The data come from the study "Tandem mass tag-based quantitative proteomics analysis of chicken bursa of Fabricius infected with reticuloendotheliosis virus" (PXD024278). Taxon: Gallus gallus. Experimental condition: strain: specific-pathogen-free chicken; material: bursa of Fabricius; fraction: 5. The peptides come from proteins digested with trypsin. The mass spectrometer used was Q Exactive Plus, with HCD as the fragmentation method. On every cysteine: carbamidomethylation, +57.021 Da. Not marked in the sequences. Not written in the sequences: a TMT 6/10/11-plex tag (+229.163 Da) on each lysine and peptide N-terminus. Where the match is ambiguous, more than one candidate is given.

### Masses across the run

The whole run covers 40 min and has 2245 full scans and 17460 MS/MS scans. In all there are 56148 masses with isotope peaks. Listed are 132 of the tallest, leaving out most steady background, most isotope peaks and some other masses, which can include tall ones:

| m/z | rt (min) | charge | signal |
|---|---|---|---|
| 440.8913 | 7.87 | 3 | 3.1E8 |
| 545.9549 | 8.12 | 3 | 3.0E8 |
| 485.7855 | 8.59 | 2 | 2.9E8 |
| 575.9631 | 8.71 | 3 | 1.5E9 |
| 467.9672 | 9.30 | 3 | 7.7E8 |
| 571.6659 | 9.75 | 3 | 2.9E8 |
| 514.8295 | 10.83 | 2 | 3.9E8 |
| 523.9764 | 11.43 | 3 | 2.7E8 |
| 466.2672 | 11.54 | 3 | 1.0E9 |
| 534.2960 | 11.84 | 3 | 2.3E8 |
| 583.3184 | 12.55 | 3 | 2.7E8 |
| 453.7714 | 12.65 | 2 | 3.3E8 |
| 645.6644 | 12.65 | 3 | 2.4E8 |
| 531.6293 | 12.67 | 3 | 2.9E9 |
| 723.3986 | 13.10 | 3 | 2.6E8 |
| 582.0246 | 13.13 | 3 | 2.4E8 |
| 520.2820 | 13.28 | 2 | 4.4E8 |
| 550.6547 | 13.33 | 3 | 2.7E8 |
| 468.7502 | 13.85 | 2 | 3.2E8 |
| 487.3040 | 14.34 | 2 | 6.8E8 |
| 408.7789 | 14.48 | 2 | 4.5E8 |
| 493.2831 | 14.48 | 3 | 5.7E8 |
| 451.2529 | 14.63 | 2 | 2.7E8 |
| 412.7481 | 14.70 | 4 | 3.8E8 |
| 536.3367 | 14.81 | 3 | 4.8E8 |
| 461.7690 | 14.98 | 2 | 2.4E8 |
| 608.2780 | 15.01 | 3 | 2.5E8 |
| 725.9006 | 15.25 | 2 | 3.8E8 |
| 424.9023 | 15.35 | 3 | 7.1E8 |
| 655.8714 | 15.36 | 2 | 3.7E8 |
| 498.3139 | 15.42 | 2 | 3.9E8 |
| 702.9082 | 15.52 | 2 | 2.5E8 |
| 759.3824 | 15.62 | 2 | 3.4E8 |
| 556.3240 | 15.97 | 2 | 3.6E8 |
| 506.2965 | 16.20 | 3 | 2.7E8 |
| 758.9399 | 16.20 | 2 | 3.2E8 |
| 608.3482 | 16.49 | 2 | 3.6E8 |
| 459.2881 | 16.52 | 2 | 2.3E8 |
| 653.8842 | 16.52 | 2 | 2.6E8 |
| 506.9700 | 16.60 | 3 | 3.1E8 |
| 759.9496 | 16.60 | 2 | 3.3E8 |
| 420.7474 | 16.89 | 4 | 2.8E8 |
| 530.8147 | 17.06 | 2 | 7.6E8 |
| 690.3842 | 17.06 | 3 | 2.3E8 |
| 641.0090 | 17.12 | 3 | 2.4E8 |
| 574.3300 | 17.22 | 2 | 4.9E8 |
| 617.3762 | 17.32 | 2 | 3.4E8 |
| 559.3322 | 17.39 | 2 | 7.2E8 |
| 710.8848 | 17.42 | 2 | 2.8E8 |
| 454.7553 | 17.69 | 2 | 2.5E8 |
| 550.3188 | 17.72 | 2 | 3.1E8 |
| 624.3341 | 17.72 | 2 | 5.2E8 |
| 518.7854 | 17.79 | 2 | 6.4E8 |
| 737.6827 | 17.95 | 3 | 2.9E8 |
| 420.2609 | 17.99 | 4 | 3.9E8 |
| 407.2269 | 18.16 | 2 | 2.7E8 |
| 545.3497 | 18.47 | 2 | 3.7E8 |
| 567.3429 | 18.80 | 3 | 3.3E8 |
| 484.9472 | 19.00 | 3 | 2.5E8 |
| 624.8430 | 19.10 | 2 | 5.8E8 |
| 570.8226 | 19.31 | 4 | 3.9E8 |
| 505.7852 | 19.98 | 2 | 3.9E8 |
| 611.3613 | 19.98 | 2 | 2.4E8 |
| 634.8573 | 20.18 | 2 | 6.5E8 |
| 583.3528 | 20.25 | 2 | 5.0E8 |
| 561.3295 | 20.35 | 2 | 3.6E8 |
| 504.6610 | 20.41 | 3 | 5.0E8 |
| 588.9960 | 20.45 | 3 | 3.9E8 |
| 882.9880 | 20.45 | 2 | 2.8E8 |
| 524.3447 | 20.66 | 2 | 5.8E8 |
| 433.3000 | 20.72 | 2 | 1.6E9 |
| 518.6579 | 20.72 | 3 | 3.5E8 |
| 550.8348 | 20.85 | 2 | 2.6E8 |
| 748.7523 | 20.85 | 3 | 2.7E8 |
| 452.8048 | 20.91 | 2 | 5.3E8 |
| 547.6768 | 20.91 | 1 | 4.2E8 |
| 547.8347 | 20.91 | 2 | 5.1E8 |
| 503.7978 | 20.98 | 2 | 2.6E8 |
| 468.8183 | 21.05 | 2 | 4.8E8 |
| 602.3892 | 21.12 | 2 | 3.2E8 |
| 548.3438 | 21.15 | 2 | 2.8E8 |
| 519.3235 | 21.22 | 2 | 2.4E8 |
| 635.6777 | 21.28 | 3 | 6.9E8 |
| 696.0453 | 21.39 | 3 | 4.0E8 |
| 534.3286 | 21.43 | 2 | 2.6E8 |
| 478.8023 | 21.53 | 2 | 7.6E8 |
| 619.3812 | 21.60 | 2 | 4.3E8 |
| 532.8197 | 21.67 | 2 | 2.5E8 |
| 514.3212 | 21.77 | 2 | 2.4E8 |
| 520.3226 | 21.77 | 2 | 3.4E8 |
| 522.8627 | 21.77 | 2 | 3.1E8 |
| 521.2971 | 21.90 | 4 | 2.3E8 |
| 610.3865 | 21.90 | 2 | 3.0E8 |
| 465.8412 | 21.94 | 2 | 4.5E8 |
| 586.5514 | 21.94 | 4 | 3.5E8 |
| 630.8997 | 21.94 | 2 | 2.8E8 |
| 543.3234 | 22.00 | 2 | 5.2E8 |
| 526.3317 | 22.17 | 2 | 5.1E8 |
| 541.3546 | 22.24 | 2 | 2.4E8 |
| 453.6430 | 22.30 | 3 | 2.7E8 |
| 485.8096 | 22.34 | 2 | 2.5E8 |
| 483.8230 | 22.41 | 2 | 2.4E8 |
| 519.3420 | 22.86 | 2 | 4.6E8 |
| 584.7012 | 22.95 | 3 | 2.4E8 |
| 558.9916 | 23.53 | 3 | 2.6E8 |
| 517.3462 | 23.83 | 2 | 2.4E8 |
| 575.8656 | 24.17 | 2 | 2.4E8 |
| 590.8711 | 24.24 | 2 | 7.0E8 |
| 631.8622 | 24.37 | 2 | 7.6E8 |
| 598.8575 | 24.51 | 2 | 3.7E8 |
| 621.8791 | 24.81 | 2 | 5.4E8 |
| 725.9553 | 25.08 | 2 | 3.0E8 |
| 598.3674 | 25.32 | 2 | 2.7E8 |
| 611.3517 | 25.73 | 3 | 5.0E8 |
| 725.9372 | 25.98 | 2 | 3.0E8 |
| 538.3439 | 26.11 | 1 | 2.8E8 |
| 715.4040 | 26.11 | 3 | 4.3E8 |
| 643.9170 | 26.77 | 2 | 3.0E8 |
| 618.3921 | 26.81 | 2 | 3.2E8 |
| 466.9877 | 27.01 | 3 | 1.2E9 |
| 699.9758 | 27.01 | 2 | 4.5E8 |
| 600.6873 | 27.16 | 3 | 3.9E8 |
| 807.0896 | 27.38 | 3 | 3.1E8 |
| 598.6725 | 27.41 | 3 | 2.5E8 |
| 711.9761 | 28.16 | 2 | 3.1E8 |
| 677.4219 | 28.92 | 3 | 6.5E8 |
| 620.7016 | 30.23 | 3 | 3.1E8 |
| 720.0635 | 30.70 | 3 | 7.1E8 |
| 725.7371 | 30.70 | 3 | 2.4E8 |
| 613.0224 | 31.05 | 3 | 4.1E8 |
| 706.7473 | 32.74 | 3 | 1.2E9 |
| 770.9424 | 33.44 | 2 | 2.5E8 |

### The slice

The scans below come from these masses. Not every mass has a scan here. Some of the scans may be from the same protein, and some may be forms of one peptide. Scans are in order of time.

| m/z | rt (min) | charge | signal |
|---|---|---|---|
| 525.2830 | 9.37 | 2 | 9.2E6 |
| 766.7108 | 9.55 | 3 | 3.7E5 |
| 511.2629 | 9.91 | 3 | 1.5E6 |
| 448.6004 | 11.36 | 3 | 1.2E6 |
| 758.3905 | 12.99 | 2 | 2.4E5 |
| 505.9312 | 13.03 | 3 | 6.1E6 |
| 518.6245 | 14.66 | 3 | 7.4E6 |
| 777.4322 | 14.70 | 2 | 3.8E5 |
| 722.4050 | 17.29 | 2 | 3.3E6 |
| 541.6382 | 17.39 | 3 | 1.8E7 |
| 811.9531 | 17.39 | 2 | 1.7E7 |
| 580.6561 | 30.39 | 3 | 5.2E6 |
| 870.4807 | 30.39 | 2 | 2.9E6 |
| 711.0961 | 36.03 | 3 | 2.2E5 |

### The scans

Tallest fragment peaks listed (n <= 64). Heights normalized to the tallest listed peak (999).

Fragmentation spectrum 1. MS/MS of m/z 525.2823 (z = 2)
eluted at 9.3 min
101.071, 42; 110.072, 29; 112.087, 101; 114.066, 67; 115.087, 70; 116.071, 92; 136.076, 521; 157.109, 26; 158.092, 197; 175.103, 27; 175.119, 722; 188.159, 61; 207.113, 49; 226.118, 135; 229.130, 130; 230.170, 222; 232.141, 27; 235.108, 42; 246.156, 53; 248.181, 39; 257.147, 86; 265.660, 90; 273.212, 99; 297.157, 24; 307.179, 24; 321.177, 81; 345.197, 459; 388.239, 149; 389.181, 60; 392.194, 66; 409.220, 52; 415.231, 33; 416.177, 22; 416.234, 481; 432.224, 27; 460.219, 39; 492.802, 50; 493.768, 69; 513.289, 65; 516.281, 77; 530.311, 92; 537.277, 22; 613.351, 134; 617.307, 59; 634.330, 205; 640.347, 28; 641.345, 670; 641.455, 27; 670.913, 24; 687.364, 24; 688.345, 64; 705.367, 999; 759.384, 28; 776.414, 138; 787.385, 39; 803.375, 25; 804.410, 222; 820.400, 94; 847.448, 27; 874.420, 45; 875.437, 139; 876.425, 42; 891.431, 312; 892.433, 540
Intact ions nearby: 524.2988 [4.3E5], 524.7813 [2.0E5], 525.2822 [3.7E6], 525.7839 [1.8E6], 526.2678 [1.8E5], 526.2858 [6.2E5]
Proposed sequence: DAPQYAR (confident, 99%)
Assigned peaks:
101.071,immonium Q
112.087,immonium R-17
136.076,immonium Y
157.109,y1-18
158.092,y1-17
175.119,y1
207.113,internal YA-28
226.118,internal PQ
229.130,y2-17
230.170,tag ion
235.108,internal YA
246.156,y2
297.157,internal APQ
345.197,b1
388.239,a2
389.181,internal PQY
392.194,y3-17
409.220,y3
416.234,b2
460.219,internal APQY
513.289,b3
516.281,parent-18^2
537.277,y4
613.351,a4
617.307,y5-17
634.330,y5
641.345,b4
688.345,y6-17
705.367,y6
776.414,a5
787.385,b5-17
804.410,b5

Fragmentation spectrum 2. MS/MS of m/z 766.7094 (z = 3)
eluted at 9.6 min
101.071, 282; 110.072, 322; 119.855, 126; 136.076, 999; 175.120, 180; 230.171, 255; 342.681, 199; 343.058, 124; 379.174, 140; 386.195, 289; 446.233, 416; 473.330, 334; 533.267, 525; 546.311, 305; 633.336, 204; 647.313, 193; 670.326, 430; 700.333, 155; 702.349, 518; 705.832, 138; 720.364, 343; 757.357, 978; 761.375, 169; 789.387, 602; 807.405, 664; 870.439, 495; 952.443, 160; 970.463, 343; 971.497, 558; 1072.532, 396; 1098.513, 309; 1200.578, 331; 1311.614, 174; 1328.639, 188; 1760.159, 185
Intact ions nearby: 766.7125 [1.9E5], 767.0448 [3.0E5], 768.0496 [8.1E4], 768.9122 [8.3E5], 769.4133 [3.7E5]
Proposed sequence: GSTASSSYQQTTISHSPSSR (confident, 99%)
Assigned peaks:
101.071,immonium Q
110.072,immonium H
136.076,immonium Y
175.120,y1
230.171,tag ion
446.233,y4
533.267,y5
546.311,b4
633.336,b5
670.326,y6
702.349,b6-18
720.364,b6
757.357,y7
789.387,b7-18
807.405,b7
870.439,y8
952.443,b8-18
970.463,b8
971.497,y9
1072.532,y10
1098.513,b9
1200.578,y11
1311.614,y12-17
1328.639,y12

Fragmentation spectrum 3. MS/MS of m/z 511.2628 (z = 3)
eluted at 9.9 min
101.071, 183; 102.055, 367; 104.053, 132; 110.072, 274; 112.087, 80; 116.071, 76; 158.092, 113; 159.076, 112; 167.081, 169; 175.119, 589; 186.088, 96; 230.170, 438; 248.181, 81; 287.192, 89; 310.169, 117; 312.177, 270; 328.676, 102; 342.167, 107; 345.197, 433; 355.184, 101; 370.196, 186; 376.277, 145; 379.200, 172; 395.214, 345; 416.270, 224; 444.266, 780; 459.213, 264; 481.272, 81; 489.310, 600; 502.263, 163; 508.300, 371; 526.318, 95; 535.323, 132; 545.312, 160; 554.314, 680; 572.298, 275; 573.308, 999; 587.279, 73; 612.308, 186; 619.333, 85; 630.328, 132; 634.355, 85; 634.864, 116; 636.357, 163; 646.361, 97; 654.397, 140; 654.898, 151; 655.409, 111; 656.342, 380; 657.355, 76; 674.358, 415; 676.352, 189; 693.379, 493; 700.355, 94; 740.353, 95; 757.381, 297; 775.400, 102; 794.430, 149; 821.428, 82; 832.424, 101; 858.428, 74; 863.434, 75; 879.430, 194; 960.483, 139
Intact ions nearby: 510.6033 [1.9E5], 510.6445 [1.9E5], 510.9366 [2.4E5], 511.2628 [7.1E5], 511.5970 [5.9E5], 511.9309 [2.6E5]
Proposed sequence: DVETTGQIM[Oxidation]HR (confident, 99%)
Assigned peaks:
101.071,immonium Q
102.055,immonium E
104.053,immonium M
110.072,immonium H
112.087,immonium R-17
158.092,y1-17
159.076,internal TG
175.119,y1
186.088,internal GQ
230.170,tag ion
312.177,y2
342.167,y5-17^2
345.197,b1
395.214,y3-64
416.270,a2
444.266,b2
459.213,y3
508.300,y4-64
545.312,a3
572.298,y4
573.308,b3
636.357,y5-64
646.361,a4
656.342,b4-18
674.358,b4
693.379,y6-64
700.355,y5
740.353,y6-17
757.381,y6
775.400,b5
794.430,y7-64
832.424,b6
858.428,y7
960.483,b7

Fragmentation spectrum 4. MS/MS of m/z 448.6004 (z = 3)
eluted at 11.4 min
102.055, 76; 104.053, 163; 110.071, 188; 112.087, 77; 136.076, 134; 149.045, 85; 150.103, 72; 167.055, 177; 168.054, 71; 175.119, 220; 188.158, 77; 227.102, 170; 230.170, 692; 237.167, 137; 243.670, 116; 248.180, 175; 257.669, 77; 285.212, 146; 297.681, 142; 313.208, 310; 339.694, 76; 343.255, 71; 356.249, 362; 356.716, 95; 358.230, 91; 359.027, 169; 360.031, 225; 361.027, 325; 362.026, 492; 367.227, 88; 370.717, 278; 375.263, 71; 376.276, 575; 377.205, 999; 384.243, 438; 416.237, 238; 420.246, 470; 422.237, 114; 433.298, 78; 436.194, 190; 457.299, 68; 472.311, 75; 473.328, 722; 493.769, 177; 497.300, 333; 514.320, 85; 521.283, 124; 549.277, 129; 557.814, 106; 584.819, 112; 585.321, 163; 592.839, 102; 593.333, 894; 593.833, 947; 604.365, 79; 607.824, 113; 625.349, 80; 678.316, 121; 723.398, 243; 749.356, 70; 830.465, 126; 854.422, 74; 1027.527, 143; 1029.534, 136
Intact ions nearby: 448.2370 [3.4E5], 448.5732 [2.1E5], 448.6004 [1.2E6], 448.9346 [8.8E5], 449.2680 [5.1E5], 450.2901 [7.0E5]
Proposed sequence: QRPEMPK (confident, 98%)
Assigned peaks:
102.055,immonium E
104.053,immonium M
112.087,immonium R-17
230.170,tag ion
237.167,y2^2
257.669,b2^2
297.681,b3-17^2
358.230,b1
370.717,b4^2
376.276,y1
473.328,y2
497.300,b2-17
604.365,y3
723.398,b4-17
830.465,y5

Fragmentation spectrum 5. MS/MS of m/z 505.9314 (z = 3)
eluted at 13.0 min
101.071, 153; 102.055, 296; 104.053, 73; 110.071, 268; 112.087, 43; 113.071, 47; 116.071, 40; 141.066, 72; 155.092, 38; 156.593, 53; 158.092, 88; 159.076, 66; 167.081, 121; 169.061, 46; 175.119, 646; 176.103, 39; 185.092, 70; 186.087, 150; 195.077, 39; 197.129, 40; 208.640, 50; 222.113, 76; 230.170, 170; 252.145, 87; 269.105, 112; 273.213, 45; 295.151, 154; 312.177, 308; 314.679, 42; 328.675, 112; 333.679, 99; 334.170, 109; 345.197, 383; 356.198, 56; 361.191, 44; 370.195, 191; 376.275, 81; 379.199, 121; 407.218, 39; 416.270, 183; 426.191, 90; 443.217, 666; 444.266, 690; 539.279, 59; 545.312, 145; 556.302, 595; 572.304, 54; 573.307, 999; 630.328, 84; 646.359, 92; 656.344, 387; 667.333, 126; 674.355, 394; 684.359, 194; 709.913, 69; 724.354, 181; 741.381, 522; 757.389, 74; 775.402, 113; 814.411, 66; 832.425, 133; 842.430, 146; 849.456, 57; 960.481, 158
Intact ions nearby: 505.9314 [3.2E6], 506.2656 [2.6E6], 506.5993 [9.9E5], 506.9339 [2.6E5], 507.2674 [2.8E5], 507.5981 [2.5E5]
Compared with scan 3, the neutral mass is about 15.99 Da lighter. Shared peaks include scan 3's b2, b3, b4, b5, b6, b7, y1 and y2. Moved by the same mass: that scan's y3 to 443.217, y4 to 556.302, y5 to 684.359, y6 to 741.381, y7 to 842.430.
Proposed sequence: DVETTGQIMHR (confident, 99%)
Assigned peaks:
101.071,immonium Q
102.055,immonium E
104.053,immonium M
110.071,immonium H
112.087,immonium R-17
141.066,internal TG-18
156.593,y2^2
158.092,y1-17
159.076,internal TG
175.119,y1
186.087,internal GQ
222.113,y3^2
230.170,tag ion
269.105,internal MH
295.151,y2-17
312.177,y2
334.170,y5-17^2
345.197,b1
416.270,a2
426.191,y3-17
443.217,y3
444.266,b2
539.279,y4-17
545.312,a3
556.302,y4
573.307,b3
646.359,a4
656.344,b4-18
667.333,y5-17
674.355,b4
684.359,y5
724.354,y6-17
741.381,y6
757.389,b5-18
775.402,b5
814.411,b6-18
832.425,b6
842.430,y7
960.481,b7

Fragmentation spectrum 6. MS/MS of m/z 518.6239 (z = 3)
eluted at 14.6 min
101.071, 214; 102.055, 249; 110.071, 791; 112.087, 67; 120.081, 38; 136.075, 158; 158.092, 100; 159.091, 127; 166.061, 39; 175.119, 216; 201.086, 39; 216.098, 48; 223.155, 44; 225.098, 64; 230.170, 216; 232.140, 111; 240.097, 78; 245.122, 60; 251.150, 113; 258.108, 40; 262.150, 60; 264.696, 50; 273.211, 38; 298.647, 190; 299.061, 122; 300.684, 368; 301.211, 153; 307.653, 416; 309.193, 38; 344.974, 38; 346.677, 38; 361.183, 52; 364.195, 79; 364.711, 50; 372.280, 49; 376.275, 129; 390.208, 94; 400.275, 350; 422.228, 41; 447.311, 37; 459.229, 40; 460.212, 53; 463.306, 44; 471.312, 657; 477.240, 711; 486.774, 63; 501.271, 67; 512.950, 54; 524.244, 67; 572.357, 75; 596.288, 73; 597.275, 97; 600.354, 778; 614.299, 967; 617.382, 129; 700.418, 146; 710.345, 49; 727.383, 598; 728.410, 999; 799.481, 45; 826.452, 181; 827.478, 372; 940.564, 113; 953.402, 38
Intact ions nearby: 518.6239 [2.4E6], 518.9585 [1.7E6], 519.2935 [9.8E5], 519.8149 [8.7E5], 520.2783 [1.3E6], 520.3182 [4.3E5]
Proposed sequence: AVAEQVLHSQSR (confident, 99%)
Assigned peaks:
101.071,immonium Q
102.055,immonium E
110.071,immonium H
112.087,immonium R-17
158.092,y1-17
175.119,y1
201.086,internal AE
216.098,internal SQ
223.155,internal LH-28
225.098,internal HS
230.170,tag ion
240.097,internal EQ-18
245.122,y2-17
251.150,internal LH
258.108,internal EQ
262.150,y2
273.211,a1
298.647,y5-18^2
307.653,y5^2
364.195,y6^2
372.280,a2
390.208,y3
400.275,b2
459.229,y4-18
460.212,y4-17
471.312,b3
477.240,y4
512.950,parent-17^3
572.357,a4
596.288,y5-18
597.275,y5-17
600.354,b4
614.299,y5
700.418,a5
727.383,y6
728.410,b5
799.481,a6
826.452,y7
827.478,b6
940.564,b7

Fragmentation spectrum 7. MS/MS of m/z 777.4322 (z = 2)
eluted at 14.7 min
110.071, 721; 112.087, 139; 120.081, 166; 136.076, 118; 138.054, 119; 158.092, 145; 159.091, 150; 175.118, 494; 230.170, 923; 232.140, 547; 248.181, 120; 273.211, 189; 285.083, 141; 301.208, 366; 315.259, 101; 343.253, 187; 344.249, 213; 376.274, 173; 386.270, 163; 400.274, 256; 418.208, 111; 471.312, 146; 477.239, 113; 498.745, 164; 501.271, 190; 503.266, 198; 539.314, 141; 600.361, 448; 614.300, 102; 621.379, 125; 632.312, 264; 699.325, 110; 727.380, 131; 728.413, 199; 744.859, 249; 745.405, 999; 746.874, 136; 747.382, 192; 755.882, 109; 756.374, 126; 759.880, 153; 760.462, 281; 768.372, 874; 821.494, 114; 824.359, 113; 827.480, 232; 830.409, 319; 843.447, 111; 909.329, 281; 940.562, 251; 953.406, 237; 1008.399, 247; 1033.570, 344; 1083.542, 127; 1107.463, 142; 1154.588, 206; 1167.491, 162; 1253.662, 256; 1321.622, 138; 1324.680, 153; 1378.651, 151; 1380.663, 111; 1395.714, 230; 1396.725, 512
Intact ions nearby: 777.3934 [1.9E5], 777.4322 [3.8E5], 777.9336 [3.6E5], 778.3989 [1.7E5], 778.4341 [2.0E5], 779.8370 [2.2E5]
The same neutral mass as scan 6, at another charge and at about the same time. Shared peaks include that scan's b4, b5, b6, b7, y1, y4, y5 and y6.
Proposed sequence: AVAEQVLHSQSR (confident, 99%)
Assigned peaks:
110.071,immonium H
112.087,immonium R-17
158.092,y1-17
175.118,y1
230.170,tag ion
273.211,a1
301.208,b1
400.274,b2
471.312,b3
477.239,y4
539.314,b8^2
600.361,b4
614.300,y5
727.380,y6
728.413,b5
827.480,b6
940.562,b7
1083.542,y9
1154.588,y10
1253.662,y11

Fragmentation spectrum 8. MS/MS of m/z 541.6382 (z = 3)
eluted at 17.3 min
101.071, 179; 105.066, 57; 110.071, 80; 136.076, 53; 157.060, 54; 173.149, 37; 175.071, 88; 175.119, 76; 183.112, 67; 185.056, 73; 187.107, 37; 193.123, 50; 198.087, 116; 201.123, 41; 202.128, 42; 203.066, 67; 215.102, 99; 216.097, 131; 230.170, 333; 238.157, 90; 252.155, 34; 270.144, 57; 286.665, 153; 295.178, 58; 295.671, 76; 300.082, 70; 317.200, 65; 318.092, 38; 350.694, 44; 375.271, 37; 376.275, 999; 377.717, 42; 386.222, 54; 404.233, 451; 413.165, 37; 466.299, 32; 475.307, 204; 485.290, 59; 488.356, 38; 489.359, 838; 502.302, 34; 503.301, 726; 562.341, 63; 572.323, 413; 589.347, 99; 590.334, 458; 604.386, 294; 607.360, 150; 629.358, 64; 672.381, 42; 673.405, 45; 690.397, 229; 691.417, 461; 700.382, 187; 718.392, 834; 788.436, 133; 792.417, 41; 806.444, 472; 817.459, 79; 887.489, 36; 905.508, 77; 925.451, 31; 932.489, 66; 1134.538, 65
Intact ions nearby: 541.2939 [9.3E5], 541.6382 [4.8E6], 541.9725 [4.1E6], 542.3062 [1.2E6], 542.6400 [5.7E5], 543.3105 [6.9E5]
Proposed sequence: SSVSQVDSDLK (confident, 99%)
Assigned peaks:
101.071,immonium Q
175.071,internal DS-28
185.056,internal DS-18
187.107,internal SV
198.087,internal SQ-18
203.066,internal DS
215.102,internal VD
216.097,internal SQ
230.170,tag ion
300.082,internal DSD-18
317.200,b1
318.092,internal DSD
376.275,y1
386.222,b2-18
404.233,b2
475.307,a3
485.290,b3-18
489.359,y2
503.301,b3
562.341,a4
572.323,b4-18
590.334,b4
604.386,y3
673.405,y4-18
690.397,a5
691.417,y4
700.382,b5-18
718.392,b5
788.436,y5-18
806.444,y5
817.459,b6
905.508,y6
932.489,b7
1134.538,b9

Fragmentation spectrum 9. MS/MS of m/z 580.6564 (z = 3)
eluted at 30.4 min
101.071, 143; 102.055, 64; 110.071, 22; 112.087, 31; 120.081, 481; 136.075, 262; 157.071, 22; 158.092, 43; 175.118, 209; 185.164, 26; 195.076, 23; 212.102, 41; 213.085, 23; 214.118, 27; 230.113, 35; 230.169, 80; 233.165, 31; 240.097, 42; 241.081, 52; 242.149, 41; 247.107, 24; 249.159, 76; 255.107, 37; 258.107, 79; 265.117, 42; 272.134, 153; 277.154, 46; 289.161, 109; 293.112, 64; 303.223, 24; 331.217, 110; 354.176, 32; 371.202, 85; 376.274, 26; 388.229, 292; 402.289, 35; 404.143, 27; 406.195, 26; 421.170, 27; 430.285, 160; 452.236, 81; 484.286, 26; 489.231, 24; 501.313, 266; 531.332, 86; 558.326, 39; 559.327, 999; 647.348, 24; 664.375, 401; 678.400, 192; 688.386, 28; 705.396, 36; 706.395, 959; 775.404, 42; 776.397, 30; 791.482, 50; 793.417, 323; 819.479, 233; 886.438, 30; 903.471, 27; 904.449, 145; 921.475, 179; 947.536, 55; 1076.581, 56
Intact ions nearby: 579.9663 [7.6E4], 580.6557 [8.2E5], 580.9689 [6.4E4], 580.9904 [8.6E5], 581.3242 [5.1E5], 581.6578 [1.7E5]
Proposed sequence: TVEFLQEYIVNR (confident, 99%)
Assigned peaks:
101.071,immonium Q
102.055,immonium E
112.087,immonium R-17
120.081,immonium F
136.075,immonium Y
158.092,y1-17
175.118,y1
214.118,internal VN
230.113,internal QE-28
230.169,tag ion
240.097,internal QE-18
242.149,internal LQ
249.159,internal YI-28
258.107,internal QE
265.117,internal EY-28
272.134,y2-17
277.154,internal YI
289.161,y2
293.112,internal EY
303.223,a1
331.217,b1
371.202,y3-17
388.229,y3
402.289,a2
406.195,internal EYI
421.170,internal QEY
430.285,b2
452.236,y7-18^2
484.286,y4-17
501.313,y4
531.332,a3
559.327,b3
647.348,y5-17
664.375,y5
678.400,a4
688.386,b4-18
706.395,b4
775.404,y6-18
776.397,y6-17
791.482,a5
793.417,y6
819.479,b5
903.471,y7-18
904.449,y7-17
921.475,y7
947.536,b6
1076.581,b7

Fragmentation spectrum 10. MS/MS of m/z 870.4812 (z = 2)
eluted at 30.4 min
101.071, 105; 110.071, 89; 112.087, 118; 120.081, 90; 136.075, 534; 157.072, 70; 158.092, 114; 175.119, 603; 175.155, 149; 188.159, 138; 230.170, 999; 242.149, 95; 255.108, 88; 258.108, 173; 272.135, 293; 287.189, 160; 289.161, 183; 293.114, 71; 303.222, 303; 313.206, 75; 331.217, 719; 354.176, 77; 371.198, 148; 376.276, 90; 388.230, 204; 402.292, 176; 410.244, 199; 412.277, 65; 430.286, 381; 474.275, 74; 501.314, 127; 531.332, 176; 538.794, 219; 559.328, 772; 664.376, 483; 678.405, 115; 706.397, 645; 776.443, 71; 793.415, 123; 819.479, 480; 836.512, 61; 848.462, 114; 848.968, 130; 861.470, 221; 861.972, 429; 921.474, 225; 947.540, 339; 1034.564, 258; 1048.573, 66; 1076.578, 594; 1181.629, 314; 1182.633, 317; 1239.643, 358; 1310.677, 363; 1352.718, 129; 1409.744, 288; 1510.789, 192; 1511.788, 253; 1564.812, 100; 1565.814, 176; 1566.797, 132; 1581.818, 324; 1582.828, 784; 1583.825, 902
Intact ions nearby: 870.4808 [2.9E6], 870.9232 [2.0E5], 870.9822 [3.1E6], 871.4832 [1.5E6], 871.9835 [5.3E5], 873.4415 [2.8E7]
Same neutral mass as scan 9, at another charge and at about the same time. Shared peaks include scan 9's b7, y1, y2, y3, y4, y5, y6 and y7.
Proposed sequence: TVEFLQEYIVNR (confident, 99%)
Assigned peaks:
101.071,immonium Q
112.087,immonium R-17
120.081,immonium F
136.075,immonium Y
158.092,y1-17
175.119,y1
230.170,tag ion
242.149,internal LQ
258.108,internal QE
272.135,y2-17
289.161,y2
293.114,internal EY
303.222,a1
331.217,b1
371.198,y3-17
388.230,y3
402.292,a2
412.277,b2-18
430.286,b2
501.314,y4
531.332,a3
559.328,b3
664.376,y5
678.405,a4
706.397,b4
793.415,y6
819.479,b5
861.470,parent-18^2
861.972,parent-17^2
921.474,y7
947.540,b6
1034.564,y8
1076.578,b7
1181.629,y9
1182.633,y9+i
1239.643,b8
1310.677,y10
1352.718,b9
1409.744,y11

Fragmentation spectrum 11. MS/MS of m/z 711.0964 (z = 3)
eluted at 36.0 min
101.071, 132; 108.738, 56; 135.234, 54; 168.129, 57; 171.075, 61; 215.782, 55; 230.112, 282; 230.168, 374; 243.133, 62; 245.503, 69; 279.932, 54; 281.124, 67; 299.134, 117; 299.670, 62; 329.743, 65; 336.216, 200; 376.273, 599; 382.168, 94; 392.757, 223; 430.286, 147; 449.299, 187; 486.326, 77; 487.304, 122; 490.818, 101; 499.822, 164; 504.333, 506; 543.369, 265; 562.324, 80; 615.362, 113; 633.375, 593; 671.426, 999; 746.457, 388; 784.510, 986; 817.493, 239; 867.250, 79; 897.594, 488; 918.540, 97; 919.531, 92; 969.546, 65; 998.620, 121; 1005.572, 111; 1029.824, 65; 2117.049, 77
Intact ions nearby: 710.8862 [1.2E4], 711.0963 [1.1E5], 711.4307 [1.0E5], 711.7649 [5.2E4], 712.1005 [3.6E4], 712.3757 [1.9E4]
Proposed sequence: SLLQLITQSTALEQK (confident, 99%)
Assigned peaks:
101.071,immonium Q
230.112,internal TQ
230.168,tag ion
243.133,internal LE
376.273,y1
430.286,b2
487.304,y2-17
504.333,y2
543.369,b3
615.362,y3-18
633.375,y3
671.426,b4
746.457,y4
784.510,b5
817.493,y5
897.594,b6
918.540,y6
1005.572,y7

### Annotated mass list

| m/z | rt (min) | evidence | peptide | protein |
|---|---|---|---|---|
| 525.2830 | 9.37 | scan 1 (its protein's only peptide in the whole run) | DAPQYAR | FERMT3 (rests on one peptide) |
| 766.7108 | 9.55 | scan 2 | GSTASSSYQQTTISHSPSSR | Nipped-B protein (A0A8V0YME5) |
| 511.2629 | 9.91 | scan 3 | DVETTGQIM[Oxidation]HR | Nipped-B protein (A0A8V0YME5) |
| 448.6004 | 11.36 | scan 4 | QRPEMPK | Nipped-B protein (A0A8V0YME5) |
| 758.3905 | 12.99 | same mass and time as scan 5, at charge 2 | DVETTGQIMHR | Nipped-B protein (A0A8V0YME5) |
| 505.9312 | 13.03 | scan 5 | DVETTGQIMHR | Nipped-B protein (A0A8V0YME5) |
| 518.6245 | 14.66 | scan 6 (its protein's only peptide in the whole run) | AVAEQVLHSQSR | OTUD4 (rests on one peptide) |
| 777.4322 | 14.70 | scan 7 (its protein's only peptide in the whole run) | AVAEQVLHSQSR | OTUD4 (rests on one peptide) |
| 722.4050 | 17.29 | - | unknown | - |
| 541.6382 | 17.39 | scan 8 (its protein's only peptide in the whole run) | SSVSQVDSDLK | Cytoskeleton associated protein 4 (A0A8V0YFA7) (rests on one peptide) |
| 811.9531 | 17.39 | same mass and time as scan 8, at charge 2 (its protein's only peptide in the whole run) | SSVSQVDSDLK | Cytoskeleton associated protein 4 (A0A8V0YFA7) (rests on one peptide) |
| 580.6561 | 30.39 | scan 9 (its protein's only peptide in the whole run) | TVEFLQEYIVNR | AKAP8 (rests on one peptide) |
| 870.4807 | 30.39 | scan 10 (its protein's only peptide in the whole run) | TVEFLQEYIVNR | AKAP8 (rests on one peptide) |
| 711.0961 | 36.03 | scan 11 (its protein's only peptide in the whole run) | SLLQLITQSTALEQK | LIG4 (rests on one peptide) |

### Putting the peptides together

- Scans 2, 3, 4 and 5: 3 peptides of Nipped-B protein (LOC427025, A0A8V0YME5). These scans cover residues 137-156, 693-699 and 1670-1680 of its 2663 residues.